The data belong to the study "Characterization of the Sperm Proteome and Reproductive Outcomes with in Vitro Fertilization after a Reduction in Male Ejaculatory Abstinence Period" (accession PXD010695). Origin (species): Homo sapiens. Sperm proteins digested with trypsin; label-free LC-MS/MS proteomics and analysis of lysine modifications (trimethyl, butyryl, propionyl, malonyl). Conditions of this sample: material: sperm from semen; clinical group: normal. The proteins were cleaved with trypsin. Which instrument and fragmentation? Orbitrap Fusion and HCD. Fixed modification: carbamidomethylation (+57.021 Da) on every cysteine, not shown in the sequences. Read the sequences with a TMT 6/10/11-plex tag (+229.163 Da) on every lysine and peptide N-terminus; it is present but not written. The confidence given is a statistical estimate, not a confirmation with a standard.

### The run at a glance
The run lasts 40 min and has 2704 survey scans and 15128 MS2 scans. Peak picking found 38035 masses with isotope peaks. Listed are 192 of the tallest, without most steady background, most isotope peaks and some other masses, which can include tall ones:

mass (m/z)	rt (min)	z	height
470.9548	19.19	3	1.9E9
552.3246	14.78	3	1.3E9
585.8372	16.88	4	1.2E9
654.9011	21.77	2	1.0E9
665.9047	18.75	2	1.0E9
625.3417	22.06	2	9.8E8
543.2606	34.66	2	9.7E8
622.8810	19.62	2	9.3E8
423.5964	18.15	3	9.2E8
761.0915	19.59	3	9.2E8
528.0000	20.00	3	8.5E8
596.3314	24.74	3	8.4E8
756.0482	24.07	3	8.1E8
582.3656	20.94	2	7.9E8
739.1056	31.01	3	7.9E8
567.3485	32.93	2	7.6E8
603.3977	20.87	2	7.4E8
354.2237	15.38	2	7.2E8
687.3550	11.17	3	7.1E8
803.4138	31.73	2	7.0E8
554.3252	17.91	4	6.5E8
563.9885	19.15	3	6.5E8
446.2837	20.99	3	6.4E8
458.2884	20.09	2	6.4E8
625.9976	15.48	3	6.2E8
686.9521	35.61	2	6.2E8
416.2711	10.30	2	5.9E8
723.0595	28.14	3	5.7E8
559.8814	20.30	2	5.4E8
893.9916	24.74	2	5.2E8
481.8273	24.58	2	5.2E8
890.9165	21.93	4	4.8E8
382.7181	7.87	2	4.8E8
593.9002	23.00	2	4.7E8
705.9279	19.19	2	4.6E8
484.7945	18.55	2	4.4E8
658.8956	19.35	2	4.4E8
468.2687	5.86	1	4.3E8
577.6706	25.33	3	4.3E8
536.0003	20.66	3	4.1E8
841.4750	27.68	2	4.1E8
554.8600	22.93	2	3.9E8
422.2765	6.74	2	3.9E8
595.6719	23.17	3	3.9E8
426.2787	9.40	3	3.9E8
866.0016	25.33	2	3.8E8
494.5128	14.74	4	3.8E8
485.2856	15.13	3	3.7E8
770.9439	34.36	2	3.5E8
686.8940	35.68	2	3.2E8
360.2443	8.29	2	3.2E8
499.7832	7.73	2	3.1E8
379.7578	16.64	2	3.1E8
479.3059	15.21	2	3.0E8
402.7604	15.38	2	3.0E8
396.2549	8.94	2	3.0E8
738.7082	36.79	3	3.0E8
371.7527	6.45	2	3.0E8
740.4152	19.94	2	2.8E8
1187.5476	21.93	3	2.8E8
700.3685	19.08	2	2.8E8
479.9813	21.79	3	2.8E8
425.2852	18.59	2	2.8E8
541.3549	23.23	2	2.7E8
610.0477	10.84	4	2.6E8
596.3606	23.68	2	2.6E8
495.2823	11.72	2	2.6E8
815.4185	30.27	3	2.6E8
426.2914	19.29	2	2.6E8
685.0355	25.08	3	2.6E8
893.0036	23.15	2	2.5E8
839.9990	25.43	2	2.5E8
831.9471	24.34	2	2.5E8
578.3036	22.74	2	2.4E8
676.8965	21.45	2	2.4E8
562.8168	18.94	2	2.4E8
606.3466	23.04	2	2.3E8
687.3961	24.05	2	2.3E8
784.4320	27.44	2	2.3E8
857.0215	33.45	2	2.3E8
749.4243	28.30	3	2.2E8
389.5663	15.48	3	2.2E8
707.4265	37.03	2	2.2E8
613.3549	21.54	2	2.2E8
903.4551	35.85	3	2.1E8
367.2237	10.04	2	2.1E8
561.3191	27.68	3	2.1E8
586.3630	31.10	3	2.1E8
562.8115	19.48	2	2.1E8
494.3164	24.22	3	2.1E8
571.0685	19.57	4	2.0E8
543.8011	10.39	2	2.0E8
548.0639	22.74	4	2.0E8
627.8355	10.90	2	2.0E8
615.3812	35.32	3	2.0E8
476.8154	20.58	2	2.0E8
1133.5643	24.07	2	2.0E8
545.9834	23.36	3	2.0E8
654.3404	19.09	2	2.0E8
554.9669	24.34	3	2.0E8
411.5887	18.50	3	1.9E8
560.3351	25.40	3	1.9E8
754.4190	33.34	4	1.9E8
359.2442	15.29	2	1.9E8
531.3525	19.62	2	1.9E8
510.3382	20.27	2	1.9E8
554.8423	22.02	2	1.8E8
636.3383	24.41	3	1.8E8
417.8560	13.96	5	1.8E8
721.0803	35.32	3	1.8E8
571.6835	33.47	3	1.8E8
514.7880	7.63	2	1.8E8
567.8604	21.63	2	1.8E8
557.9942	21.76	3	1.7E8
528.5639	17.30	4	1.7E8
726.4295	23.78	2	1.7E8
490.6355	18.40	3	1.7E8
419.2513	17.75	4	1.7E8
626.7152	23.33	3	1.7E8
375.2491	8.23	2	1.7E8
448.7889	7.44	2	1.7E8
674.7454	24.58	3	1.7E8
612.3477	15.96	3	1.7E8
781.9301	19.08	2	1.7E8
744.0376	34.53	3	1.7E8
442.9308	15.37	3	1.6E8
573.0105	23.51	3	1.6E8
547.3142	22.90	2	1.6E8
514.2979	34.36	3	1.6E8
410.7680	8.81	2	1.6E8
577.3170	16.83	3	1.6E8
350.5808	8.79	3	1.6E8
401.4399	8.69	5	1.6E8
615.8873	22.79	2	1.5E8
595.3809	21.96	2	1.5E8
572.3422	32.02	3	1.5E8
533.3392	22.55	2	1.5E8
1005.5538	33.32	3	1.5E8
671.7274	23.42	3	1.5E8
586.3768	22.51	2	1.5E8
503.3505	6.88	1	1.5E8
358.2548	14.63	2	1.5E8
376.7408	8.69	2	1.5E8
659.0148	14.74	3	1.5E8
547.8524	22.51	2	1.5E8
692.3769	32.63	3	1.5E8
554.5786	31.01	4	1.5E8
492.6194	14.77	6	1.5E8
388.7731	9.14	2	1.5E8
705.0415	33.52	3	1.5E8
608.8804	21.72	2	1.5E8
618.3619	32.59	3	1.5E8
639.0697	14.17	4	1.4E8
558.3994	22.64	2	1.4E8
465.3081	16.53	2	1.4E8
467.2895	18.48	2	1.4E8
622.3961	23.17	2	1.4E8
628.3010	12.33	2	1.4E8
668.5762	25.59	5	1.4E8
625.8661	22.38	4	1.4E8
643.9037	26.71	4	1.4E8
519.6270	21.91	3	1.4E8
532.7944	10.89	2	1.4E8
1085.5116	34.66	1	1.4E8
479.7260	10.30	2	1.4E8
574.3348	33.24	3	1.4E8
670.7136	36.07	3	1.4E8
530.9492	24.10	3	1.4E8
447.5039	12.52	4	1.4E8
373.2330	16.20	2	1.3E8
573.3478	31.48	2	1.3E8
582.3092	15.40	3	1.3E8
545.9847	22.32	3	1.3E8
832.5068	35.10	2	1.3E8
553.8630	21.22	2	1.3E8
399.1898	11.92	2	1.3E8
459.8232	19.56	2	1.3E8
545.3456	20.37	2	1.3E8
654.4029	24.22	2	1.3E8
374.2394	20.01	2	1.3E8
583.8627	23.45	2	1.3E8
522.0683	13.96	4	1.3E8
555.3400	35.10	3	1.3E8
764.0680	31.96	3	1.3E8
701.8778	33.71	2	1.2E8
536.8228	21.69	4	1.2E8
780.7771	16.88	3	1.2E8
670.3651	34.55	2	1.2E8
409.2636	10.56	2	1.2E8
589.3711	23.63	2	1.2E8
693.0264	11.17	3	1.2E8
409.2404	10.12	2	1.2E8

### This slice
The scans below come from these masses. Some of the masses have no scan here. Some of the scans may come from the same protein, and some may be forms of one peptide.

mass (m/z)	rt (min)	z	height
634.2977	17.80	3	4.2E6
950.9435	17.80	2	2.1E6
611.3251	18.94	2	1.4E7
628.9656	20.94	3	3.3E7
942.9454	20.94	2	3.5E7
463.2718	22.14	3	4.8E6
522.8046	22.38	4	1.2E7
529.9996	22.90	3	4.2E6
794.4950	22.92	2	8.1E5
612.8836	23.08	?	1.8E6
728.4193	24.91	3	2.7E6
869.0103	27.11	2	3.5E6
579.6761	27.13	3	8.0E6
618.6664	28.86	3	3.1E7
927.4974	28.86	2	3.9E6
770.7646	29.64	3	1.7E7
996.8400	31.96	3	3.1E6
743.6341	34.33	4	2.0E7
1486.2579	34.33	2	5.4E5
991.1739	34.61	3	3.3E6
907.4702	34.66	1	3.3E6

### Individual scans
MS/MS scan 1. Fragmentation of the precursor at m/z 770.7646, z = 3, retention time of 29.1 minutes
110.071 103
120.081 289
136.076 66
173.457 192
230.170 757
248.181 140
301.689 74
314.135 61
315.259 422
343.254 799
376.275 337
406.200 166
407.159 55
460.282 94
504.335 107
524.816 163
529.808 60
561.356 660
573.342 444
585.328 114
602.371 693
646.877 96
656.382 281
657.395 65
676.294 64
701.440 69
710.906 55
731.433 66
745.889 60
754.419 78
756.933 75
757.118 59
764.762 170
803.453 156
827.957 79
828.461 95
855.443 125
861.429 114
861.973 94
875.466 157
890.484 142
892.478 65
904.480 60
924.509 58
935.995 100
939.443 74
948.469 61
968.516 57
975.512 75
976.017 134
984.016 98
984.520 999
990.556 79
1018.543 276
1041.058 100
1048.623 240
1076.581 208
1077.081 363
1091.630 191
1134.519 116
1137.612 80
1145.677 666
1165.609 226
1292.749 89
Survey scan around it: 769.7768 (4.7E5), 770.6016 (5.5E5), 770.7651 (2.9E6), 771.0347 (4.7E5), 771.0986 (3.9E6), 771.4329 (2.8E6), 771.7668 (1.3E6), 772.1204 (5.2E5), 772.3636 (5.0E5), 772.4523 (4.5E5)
Sequences that fit: no confident match

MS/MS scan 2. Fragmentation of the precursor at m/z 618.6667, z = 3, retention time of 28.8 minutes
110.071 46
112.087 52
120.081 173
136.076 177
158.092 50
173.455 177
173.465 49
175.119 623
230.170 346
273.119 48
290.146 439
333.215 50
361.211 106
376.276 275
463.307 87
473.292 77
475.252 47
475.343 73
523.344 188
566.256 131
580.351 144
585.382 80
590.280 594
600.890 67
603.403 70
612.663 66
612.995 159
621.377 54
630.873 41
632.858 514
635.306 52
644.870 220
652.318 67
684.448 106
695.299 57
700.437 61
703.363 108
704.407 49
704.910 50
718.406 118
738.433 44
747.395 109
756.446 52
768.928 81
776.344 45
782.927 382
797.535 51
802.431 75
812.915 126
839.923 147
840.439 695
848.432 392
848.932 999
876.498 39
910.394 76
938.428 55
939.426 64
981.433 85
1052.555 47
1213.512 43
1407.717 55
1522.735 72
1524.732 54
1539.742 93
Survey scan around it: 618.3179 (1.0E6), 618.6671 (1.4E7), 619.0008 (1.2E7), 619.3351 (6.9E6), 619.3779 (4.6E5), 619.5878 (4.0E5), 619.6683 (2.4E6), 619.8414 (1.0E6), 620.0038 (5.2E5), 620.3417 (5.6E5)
Sequences that fit: {"MNDIVKEFEDR": "99%"}
Annotation:
R-NH3 immonium 112.087
F immonium 120.081
y1-NH3 158.092
y1 175.119
cleaved tag 230.170
y2-NH3 273.119
y2 290.146
a1 333.215
b1 361.211
b2 475.252
y4 566.256
b6(2+) 580.351
b3 590.280
precursor-H2O(3+) 612.663
precursor-NH3(3+) 612.995
y8(2+) 632.858
b7(2+) 644.870
y5 695.299
b4 703.363
b8(2+) 718.406
y10(2+) 747.395
b9(2+) 782.927
b5 802.431
b10(2+) 840.439
y6 1052.555

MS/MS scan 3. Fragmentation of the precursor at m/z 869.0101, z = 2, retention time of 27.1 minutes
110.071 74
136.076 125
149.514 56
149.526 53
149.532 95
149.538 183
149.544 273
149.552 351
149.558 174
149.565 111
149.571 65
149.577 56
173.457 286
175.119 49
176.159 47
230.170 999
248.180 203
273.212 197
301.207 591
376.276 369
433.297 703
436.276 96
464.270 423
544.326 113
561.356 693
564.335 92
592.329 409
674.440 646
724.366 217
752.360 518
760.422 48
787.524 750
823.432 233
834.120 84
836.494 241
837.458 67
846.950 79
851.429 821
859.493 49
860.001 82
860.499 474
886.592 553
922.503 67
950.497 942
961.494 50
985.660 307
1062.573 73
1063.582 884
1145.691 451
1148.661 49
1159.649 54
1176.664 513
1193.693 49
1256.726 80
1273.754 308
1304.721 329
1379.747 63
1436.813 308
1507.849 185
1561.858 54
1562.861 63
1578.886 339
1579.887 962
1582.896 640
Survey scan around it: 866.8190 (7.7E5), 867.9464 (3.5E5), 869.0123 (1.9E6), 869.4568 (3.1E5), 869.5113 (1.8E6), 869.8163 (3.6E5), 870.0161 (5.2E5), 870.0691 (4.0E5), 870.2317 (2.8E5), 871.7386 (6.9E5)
Sequences that fit: {"AYQCVVLLQGK": "99%"}
Annotation:
Y immonium 136.076
cleaved tag 230.170
a1 273.212
b1 301.207
y1 376.276
y2 433.297
a2 436.276
b2 464.270
y3-NH3 544.326
y3 561.356
a3 564.335
b3 592.329
y4 674.440
a4 724.366
b4 752.360
y5 787.524
a5 823.432
b5 851.429
precursor-H2O(2+) 860.001
precursor-NH3(2+) 860.499
y6 886.592
a6 922.503
b6 950.497
y7 985.660
b7 1063.582
y8 1145.691
b8-NH3 1159.649
b8 1176.664
y9-NH3 1256.726
y9 1273.754
b9 1304.721
y10 1436.813

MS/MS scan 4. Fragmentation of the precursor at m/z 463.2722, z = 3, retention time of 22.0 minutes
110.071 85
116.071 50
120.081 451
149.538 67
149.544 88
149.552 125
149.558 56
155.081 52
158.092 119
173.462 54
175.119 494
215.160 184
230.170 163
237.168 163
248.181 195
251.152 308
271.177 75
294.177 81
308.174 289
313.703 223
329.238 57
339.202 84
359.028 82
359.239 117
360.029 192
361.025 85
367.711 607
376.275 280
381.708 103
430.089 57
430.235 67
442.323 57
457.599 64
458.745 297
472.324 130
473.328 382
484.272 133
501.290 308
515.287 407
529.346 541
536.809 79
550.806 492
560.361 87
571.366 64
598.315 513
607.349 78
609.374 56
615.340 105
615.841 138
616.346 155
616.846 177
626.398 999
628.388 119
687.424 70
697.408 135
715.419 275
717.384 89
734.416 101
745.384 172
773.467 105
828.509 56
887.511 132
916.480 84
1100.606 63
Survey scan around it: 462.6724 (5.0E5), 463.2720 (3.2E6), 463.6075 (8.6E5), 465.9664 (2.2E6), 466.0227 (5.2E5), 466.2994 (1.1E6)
Sequences that fit: {"RDNFPGLALR": "99%"}
Annotation:
F immonium 120.081
internal PG 155.081
y1-NH3 158.092
y1 175.119
cleaved tag 230.170
b2(2+) 251.152
y2-NH3 271.177
b3(2+) 308.174
y6(2+) 313.703
internal PGLA 339.202
y3 359.239
b4(2+) 381.708
b5(2+) 430.235
precursor-NH3(3+) 457.599
b6(2+) 458.745
y4 472.324
b2-NH3 484.272
b7(2+) 515.287
y5 529.346
b8(2+) 550.806
b3-NH3 598.315
b9(2+) 607.349
y6-NH3 609.374
b3 615.340
y6 626.398
b4-NH3 745.384
y7 773.467
y8 887.511
b6 916.480
b8 1100.606

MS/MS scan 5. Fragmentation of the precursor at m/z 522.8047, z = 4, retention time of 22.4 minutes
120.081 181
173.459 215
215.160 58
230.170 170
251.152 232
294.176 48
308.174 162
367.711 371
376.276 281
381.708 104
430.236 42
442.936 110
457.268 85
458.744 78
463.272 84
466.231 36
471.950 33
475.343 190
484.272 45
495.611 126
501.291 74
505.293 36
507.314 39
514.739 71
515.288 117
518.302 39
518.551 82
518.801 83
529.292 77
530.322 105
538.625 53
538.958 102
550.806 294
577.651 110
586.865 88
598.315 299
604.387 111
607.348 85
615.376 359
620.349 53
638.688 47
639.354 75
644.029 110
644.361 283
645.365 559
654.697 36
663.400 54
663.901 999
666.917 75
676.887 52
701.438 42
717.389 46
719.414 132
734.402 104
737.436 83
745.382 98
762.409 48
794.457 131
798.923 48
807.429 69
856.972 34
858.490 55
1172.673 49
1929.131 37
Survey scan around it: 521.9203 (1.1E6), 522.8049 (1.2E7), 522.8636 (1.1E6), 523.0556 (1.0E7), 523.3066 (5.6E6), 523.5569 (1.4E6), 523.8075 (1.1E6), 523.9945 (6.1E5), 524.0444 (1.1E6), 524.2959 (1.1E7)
Relative to scan 4, the neutral mass is about 700.39 Da heavier. The peaks in common include that scan's b2(2+), b3(2+), b4(2+), b5(2+), b6(2+), b7(2+), b8(2+) and b9(2+). Shifted by that mass, divided by the ion's charge: scan 4's y6(2+) to 663.901 (y10(2+) here).
Sequences that fit: {"RDNFPGLALRDEVK": "99%"}
Annotation:
F immonium 120.081
cleaved tag 230.170
b2(2+) 251.152
b3(2+) 308.174
y1 376.276
b4(2+) 381.708
b5(2+) 430.236
y10(3+) 442.936
b10(3+) 457.268
b6(2+) 458.744
y2 475.343
b2-NH3 484.272
b11(3+) 495.611
b7(2+) 515.288
precursor-H2O(4+) 518.302
precursor-NH3(4+) 518.551
precursor-NH3(4+) 13C 518.801
y7(2+) 530.322
b12(3+) 538.625
b12(3+) 13C 538.958
b8(2+) 550.806
y8(2+) 586.865
b3-NH3 598.315
y3 604.387
b9(2+) 607.348
y9(2+) 615.376
y10(2+) 663.901
b10-NH3(2+) 676.887
y4 719.414
b11-NH3(2+) 734.402
y11(2+) 737.436
b4-NH3 745.382
b4 762.409
y12(2+) 794.457
b12-NH3(2+) 798.923
b12(2+) 807.429
b13(2+) 856.972
y5-NH3 858.490

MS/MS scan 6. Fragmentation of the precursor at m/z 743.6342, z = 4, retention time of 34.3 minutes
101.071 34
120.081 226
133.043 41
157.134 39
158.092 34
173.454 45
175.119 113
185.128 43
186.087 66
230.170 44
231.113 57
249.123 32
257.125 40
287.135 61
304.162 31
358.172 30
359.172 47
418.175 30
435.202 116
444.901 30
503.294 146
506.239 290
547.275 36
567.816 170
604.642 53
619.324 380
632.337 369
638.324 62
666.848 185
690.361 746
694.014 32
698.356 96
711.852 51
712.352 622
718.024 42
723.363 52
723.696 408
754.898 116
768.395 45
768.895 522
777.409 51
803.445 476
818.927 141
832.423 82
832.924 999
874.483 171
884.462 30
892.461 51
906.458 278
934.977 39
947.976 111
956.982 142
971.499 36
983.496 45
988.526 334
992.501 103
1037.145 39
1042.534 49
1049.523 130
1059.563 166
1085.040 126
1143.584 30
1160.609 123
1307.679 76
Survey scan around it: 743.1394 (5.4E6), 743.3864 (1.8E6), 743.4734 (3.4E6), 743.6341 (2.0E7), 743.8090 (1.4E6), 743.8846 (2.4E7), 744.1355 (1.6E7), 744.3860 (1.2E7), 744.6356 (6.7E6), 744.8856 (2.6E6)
Sequences that fit: {"EGMTKEECLQFTANALALAMER": "99%"}
Annotation:
Q immonium 101.071
F immonium 120.081
C(cam) immonium 133.043
internal AL-CO 157.134
y1-NH3 158.092
y1 175.119
internal AL 185.128
internal AN 186.087
cleaved tag 230.170
internal FT-H2O 231.113
internal FT 249.123
internal ANA 257.125
y2-NH3 287.135
y2 304.162
internal TANA 358.172
y3-NH3 418.175
y3 435.202
b5(2+) 503.294
y4 506.239
b3 547.275
b6(2+) 567.816
y5 619.324
b7(2+) 632.337
y6 690.361
b8(2+) 712.352
b9(2+) 768.895
y7 803.445
b10(2+) 832.924
y8 874.483
b11(2+) 906.458
b12-H2O(2+) 947.976
b12(2+) 956.982
y9-NH3 971.499
b13-H2O(2+) 983.496
y9 988.526
b13(2+) 992.501
y10-NH3 1042.534
b14(2+) 1049.523
y10 1059.563
b15(2+) 1085.040
y11-NH3 1143.584
y11 1160.609
y12 1307.679

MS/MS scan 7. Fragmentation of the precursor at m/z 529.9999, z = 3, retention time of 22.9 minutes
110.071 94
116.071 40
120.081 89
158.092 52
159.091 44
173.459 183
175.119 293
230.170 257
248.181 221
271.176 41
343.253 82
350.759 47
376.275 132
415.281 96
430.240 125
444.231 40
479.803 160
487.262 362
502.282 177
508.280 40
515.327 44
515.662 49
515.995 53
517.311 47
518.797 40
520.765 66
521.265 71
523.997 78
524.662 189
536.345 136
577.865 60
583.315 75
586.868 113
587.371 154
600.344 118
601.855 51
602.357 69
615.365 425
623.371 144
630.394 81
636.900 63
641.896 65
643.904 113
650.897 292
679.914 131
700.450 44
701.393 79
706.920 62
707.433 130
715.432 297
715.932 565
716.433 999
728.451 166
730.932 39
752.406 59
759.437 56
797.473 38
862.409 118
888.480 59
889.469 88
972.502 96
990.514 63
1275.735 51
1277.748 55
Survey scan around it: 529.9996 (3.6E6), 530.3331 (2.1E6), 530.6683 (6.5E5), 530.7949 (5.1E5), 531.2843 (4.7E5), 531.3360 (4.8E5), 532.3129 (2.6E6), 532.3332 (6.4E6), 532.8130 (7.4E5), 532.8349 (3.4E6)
Sequences that fit: {"IKEEITQLR": "99%"}
Annotation:
y1-NH3 158.092
y1 175.119
cleaved tag 230.170
y2-NH3 271.176
b1 343.253
b2(2+) 350.759
b3(2+) 415.281
b4(2+) 479.803
y4 517.311
precursor-H2O(3+) 523.997
b5(2+) 536.345
b6-H2O(2+) 577.865
b6(2+) 586.868
b6(2+) 13C 587.371
y8(2+) 623.371
y5 630.394
b7-H2O(2+) 641.896
b7(2+) 650.897
b8(2+) 707.433
y6 759.437
y7 888.480

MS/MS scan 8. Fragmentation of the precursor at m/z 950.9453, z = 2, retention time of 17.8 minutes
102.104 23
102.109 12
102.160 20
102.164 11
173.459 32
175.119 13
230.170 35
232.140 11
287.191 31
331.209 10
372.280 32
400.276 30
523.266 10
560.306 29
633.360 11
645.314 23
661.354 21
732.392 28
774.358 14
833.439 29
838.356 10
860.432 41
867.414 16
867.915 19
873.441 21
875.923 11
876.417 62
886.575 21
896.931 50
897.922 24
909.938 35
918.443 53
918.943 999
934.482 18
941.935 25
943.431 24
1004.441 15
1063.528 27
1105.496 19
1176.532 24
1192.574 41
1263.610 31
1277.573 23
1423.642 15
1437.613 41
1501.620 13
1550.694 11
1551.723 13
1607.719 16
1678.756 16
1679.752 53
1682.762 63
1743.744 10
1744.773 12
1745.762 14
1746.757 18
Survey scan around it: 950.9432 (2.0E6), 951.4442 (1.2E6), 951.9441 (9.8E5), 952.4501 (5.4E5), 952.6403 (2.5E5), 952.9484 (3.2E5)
Sequences that fit: {"GICTATTEEACM(+15.99)VGR": "99%"}
Annotation:
y1 175.119
cleaved tag 230.170
y2 232.140
b1 287.191
y3 331.209
a2 372.280
b2 400.276
b3 560.306
a4 633.360
y6-CH4SO 645.314
b4 661.354
b5 732.392
y7-CH4SO 774.358
b6 833.439
y7 838.356
precursor-CH4SO(2+) 918.943
b7 934.482
precursor-H2O(2+) 941.935
y9-CH4SO 1004.441
b8 1063.528
y10-CH4SO 1105.496
y11-CH4SO 1176.532
b9 1192.574
b10 1263.610
y12-CH4SO 1277.573
b11 1423.642
y13-CH4SO 1437.613
y13 1501.620
y14-CH4SO 1550.694

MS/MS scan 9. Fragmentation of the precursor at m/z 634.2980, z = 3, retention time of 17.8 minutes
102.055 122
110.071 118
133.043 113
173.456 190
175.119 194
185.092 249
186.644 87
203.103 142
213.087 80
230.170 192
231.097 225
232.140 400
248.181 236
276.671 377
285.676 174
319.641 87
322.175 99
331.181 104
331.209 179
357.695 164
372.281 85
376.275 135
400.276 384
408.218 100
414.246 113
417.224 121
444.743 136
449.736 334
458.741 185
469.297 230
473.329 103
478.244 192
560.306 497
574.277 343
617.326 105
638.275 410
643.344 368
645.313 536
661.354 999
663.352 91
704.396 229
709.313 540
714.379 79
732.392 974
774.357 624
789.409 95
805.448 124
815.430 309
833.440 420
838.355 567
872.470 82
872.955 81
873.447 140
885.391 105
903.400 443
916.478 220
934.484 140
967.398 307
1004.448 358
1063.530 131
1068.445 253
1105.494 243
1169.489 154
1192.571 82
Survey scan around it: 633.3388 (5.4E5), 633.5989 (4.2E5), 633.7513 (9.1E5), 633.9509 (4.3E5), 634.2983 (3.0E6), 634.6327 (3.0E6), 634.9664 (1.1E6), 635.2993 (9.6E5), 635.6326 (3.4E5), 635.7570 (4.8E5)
Same neutral mass as scan 8, at another charge and at about the same time. Recurring here: that scan's b6, b7, b8, b9, y1, y2, y3 and y7.
Sequences that fit: {"GICTATTEEACM(+15.99)VGR": "99%"}
Annotation:
E immonium 102.055
C(cam) immonium 133.043
y1 175.119
internal TT-H2O 185.092
internal TT 203.103
internal TE-H2O 213.087
cleaved tag 230.170
internal TE 231.097
y2 232.140
y5(2+) 319.641
y3 331.209
a2 372.281
b2 400.276
y4-CH4SO 414.246
y4 478.244
b3 560.306
y5-CH4SO 574.277
y5 638.275
b4-H2O 643.344
y6-CH4SO 645.313
b4 661.354
a5 704.396
y6 709.313
b5-H2O 714.379
b5 732.392
y7-CH4SO 774.357
a6 805.448
b6-H2O 815.430
b6 833.440
y7 838.355
y8-CH4SO 903.400
b7-H2O 916.478
b7 934.484
y8 967.398
y9-CH4SO 1004.448
b8 1063.530
y9 1068.445
y10-CH4SO 1105.494
y10 1169.489
b9 1192.571

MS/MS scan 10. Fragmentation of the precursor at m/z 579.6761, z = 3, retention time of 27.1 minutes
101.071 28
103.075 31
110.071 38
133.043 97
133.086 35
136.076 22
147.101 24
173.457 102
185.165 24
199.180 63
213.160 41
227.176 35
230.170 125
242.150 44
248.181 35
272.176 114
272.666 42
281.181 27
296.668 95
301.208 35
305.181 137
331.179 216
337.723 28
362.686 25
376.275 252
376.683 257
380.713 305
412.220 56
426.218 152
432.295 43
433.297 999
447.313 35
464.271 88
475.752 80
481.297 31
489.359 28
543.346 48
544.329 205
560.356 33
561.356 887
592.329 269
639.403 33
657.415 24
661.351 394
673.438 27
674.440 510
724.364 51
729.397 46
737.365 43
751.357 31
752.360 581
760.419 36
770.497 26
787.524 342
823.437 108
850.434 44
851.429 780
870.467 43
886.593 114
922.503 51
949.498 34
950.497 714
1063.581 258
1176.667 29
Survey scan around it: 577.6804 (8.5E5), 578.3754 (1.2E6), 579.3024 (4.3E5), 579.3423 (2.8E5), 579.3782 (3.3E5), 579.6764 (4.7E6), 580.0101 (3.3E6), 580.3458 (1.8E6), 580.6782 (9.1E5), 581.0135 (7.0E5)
Same neutral mass as scan 3, in a different charge state and at about the same time. Shared peaks include scan 3's b7, b8, y1, y2, y3, y4, y5 and y6.
Sequences that fit: {"AYQCVVLLQGK": "99%"}
Annotation:
Q immonium 101.071
C(cam) immonium 133.043
Y immonium 136.076
internal VL-CO 185.165
internal LL-CO 199.180
internal VL 213.160
internal LL 227.176
cleaved tag 230.170
internal LQ 242.150
y3-NH3(2+) 272.666
y3(2+) 281.181
b1 301.208
y4(2+) 337.723
y1 376.275
y2 433.297
b2 464.271
y3-H2O 543.346
y3-NH3 544.329
y3 561.356
b3 592.329
y4-NH3 657.415
y4 674.440
a4 724.364
b4 752.360
y5-NH3 770.497
y5 787.524
a5 823.437
b5 851.429
y6 886.593
a6 922.503
b6 950.497
b7 1063.581
b8 1176.667

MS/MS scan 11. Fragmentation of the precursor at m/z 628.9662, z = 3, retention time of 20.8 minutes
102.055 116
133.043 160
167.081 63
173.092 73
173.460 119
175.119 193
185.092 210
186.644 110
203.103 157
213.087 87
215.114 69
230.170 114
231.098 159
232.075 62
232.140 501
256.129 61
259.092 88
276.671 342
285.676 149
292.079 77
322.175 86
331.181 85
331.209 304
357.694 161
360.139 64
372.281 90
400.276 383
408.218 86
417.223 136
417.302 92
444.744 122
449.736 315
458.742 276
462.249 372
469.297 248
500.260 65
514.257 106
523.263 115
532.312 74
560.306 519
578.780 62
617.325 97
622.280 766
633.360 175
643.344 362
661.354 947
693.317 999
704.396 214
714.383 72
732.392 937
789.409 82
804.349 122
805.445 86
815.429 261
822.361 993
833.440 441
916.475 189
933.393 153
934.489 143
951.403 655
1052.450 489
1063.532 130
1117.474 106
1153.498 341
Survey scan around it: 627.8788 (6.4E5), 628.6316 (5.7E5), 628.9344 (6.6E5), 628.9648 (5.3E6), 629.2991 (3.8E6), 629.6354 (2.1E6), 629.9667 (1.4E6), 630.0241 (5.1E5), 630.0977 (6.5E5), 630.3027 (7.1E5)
Relative to scan 9, the neutral mass is about 16.00 Da lighter. The peaks in common include scan 9's b4, b5, b6, b7, b8, y1, y2 and y3. Shifted by that mass: scan 9's y4 to 462.249, y5 to 622.280, y6 to 693.317, y7 to 822.361, y8 to 951.403.
Sequences that fit: {"GICTATTEEACMVGR": "99%"}
Annotation:
E immonium 102.055
C(cam) immonium 133.043
internal TA 173.092
y1 175.119
internal TT-H2O 185.092
internal TT 203.103
internal TE-H2O 213.087
y2-NH3 215.114
cleaved tag 230.170
internal TE 231.098
internal AC 232.075
y2 232.140
internal EE 259.092
internal CM 292.079
y3 331.209
internal TEE 360.139
a2 372.281
b2 400.276
y4 462.249
a3 532.312
b3 560.306
y5 622.280
a4 633.360
b4-H2O 643.344
b4 661.354
y6 693.317
a5 704.396
b5-H2O 714.383
b5 732.392
y7-H2O 804.349
a6 805.445
b6-H2O 815.429
y7 822.361
b6 833.440
b7-H2O 916.475
y8-H2O 933.393
b7 934.489
y8 951.403
y9 1052.450
b8 1063.532
y10 1153.498

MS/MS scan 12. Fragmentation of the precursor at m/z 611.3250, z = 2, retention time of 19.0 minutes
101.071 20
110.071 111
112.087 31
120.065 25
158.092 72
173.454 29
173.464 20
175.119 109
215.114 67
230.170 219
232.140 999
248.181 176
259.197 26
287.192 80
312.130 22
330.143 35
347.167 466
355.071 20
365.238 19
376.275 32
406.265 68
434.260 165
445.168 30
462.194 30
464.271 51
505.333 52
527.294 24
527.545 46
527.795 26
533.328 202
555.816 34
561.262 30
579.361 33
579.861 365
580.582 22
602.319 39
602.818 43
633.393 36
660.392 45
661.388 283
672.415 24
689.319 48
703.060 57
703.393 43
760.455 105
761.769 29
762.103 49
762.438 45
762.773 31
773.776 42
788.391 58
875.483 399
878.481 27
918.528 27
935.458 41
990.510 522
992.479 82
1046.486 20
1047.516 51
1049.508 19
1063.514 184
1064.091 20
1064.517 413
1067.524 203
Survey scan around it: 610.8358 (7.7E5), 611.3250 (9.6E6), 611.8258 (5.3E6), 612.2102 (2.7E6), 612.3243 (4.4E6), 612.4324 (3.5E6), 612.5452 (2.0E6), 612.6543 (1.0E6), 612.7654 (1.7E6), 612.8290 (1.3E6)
Sequences that fit: {"GFVQVDDGR": "99%"}
Annotation:
Q immonium 101.071
R-NH3 immonium 112.087
y1-NH3 158.092
y1 175.119
y2-NH3 215.114
cleaved tag 230.170
y2 232.140
a1 259.197
b1 287.192
y3-NH3 330.143
y3 347.167
a2 406.265
b2 434.260
y4-NH3 445.168
y4 462.194
a3 505.333
b3 533.328
y5 561.262
precursor-H2O(2+) 602.319
precursor-H2O(2+) 13C 602.818
a4 633.393
b4 661.388
y6 689.319
b5 760.455
y7 788.391
b6 875.483
y8 935.458
b7 990.510

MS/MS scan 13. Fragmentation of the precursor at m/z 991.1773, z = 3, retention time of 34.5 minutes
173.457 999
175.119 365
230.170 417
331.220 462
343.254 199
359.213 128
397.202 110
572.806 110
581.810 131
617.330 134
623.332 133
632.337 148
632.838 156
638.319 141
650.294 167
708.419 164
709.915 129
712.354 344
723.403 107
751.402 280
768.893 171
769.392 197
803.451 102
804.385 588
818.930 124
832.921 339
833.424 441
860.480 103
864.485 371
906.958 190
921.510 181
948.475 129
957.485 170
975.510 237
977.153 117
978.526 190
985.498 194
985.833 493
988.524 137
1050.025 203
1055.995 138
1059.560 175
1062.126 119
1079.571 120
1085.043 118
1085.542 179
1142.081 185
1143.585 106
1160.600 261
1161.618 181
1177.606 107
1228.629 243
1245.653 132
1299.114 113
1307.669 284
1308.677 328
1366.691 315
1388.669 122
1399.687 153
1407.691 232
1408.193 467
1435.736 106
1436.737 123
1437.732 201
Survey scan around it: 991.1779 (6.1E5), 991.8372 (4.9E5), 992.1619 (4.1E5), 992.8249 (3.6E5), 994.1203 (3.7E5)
Same neutral mass as scan 6, in a different charge state and at about the same time. Recurring here: scan 6's b10(2+), b15(2+), y1, y7, y9, y10, y11 and y12.
Sequences that fit: {"EGMTKEECLQFTANALALAMER": "90%"}
Annotation:
y1 175.119
cleaved tag 230.170
a1 331.220
b1 359.213
b7-H2O(2+) 623.332
b7(2+) 632.337
b7(2+) 13C 632.838
b8(2+) 712.354
b9(2+) 768.893
b9(2+) 13C 769.392
y7 803.451
b10(2+) 832.921
b10(2+) 13C 833.424
b12-NH3(2+) 948.475
precursor-NH3(3+) 985.498
precursor-NH3(3+) 13C 985.833
y9 988.524
y10 1059.560
b15(2+) 1085.043
b15(2+) 13C 1085.542
y11-NH3 1143.585
y11 1160.600
b7-H2O 1245.653
y12 1307.669
y12 13C 1308.677
y13 1435.736
y13 13C 1436.737
y13 13C2 1437.732

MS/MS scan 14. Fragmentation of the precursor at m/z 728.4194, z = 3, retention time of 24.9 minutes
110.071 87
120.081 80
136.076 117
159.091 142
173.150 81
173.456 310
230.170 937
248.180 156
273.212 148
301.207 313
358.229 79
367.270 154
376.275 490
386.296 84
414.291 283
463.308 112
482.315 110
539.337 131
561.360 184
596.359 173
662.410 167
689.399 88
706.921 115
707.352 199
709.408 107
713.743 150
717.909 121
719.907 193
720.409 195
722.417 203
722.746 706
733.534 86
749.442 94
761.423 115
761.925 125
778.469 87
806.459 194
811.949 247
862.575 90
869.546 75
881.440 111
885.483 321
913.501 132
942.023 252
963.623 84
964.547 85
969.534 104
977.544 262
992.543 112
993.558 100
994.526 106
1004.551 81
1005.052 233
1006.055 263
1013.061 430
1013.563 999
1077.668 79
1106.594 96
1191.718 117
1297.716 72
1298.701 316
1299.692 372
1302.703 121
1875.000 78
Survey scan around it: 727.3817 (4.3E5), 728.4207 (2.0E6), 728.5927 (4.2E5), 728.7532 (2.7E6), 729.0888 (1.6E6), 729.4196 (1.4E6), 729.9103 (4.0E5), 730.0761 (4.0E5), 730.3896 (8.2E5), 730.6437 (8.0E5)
Sequences that fit: {"ALFTSGWNNTEKK": "99%"}
Annotation:
F immonium 120.081
W immonium 159.091
cleaved tag 230.170
a1 273.212
b1 301.207
y2(2+) 367.270
y1 376.275
a2 386.296
b2 414.291
y4(2+) 482.315
y5(2+) 539.337
b3 561.360
y6(2+) 596.359
b4 662.410
y7(2+) 689.399
y8(2+) 717.909
precursor-H2O(3+) 722.417
precursor-NH3(3+) 722.746
y2 733.534
b5 749.442
y9(2+) 761.423
y9(2+) 13C 761.925
a6 778.469
b6 806.459
y10(2+) 811.949
y3 862.575
y11(2+) 885.483
y12(2+) 942.023
y4 963.623
a7 964.547
b7 992.543
y5 1077.668
y6 1191.718

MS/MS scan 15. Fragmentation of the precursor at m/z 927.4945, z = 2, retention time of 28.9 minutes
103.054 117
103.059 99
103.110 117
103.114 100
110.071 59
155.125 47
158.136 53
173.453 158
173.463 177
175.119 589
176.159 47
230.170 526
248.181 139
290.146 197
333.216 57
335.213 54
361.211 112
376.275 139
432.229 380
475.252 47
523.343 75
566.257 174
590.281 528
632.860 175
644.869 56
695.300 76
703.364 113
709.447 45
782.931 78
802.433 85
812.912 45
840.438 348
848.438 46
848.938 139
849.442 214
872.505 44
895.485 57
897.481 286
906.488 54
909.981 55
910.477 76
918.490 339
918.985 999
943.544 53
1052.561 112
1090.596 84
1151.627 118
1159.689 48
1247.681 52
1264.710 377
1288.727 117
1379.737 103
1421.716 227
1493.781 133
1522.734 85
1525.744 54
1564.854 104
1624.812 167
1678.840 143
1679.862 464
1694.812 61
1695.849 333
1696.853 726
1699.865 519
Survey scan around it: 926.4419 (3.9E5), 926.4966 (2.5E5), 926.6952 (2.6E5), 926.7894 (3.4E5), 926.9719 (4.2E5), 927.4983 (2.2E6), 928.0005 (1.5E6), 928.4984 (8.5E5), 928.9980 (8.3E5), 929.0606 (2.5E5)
The same neutral mass as scan 2, in a different charge state and at about the same time. The peaks in common include that scan's b9(2+), b10(2+), y1, y2, y4, y5, y6 and y8(2+).
Sequences that fit: {"MNDIVKEFEDR": "99%"}
Annotation:
y1 175.119
cleaved tag 230.170
y2 290.146
a1 333.216
b1 361.211
b2 475.252
y4 566.257
b3 590.281
y8(2+) 632.860
b7(2+) 644.869
y5 695.300
b4 703.364
b9(2+) 782.931
b5 802.433
b10(2+) 840.438
precursor-H2O(2+) 918.490
precursor-NH3(2+) 918.985
y6 1052.561
y7 1151.627
b6 1159.689
y8-NH3 1247.681
y8 1264.710
b7 1288.727
y9 1379.737
y10 1493.781
b9 1564.854
b10 1679.862

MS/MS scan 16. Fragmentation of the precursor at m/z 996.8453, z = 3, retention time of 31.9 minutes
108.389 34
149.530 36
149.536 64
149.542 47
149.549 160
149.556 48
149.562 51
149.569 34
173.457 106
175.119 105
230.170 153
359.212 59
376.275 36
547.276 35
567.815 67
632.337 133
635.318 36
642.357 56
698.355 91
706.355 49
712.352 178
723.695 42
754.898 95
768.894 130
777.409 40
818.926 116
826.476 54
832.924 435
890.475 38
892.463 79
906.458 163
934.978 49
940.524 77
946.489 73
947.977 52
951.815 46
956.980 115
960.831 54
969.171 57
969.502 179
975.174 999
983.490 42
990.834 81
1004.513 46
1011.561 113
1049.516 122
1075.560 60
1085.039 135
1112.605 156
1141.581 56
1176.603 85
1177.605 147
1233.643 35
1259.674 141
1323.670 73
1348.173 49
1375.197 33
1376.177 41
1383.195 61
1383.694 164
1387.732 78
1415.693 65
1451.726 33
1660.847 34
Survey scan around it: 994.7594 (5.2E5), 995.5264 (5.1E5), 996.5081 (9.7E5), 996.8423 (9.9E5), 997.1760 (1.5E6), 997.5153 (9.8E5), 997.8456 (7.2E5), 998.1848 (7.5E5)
Sequences that fit: {"EGMTKEECLQFTANALALAM(+15.99)ER selected as M+1": "99%"}
Annotation:
y1 175.119
cleaved tag 230.170
b1 359.212
b3 547.276
b6(2+) 567.815
b7(2+) 632.337
y5 635.318
y6-CH4SO 642.357
y6 706.355
b8(2+) 712.352
b9(2+) 768.894
y8-CH4SO 826.476
b10(2+) 832.924
y8 890.475
b11(2+) 906.458
y9-CH4SO 940.524
b12-H2O(2+) 947.977
b12(2+) 956.980
precursor-CH4SO(3+) 975.174
b13-H2O(2+) 983.490
precursor-NH3(3+) 990.834
y9 1004.513
y10-CH4SO 1011.561
b14(2+) 1049.516
y10 1075.560
b15(2+) 1085.039
y11-CH4SO 1112.605
b16(2+) 1141.581
y11 1176.603
y11 13C 1177.605
b18(2+) 1233.643
y12-CH4SO 1259.674
y12 1323.670
y13-CH4SO 1387.732
y13 1451.726
y15-CH4SO 1660.847

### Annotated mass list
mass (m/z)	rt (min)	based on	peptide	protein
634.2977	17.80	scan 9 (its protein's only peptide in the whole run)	GICTATTEEACM(+15.99)VGR	PATE1 (rests on one peptide)
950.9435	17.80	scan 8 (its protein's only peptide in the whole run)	GICTATTEEACM(+15.99)VGR	PATE1 (rests on one peptide)
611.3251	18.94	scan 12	GFVQVDDGR	RARS1
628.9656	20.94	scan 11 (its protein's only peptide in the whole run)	GICTATTEEACMVGR	PATE1 (rests on one peptide)
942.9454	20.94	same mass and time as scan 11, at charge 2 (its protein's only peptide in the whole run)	GICTATTEEACMVGR	PATE1 (rests on one peptide)
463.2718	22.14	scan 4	RDNFPGLALR	KLHL10
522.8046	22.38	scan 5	RDNFPGLALRDEVK	KLHL10
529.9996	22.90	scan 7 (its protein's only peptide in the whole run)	IKEEITQLR	STK31 (rests on one peptide)
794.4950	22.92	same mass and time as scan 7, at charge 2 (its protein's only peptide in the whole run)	IKEEITQLR	STK31 (rests on one peptide)
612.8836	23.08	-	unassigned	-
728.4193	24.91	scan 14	ALFTSGWNNTEKK	KLHL10
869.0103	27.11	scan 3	AYQCVVLLQGK	RARS1
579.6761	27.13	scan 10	AYQCVVLLQGK	RARS1
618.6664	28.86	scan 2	MNDIVKEFEDR	RARS1
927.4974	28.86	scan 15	MNDIVKEFEDR	RARS1
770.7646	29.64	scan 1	unassigned	-
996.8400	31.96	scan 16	EGMTKEECLQFTANALALAM(+15.99)ER selected as M+1	PSMB6
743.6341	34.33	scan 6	EGMTKEECLQFTANALALAMER	PSMB6
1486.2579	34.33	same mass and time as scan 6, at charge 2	EGMTKEECLQFTANALALAMER	PSMB6
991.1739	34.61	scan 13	EGMTKEECLQFTANALALAMER	PSMB6
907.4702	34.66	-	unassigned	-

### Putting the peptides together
- Scans 2, 3, 10, 12 and 15: 3 peptides of Arginine--tRNA ligase, cytoplasmic (RARS1, P54136). These scans cover residues 290-300 and 342-361 of its 660 residues.
- Scans 4, 5 and 14: 3 peptides of Kelch-like protein 10 (KLHL10, Q6JEL2). These scans cover residues 66-78 and 585-598 of its 608 residues.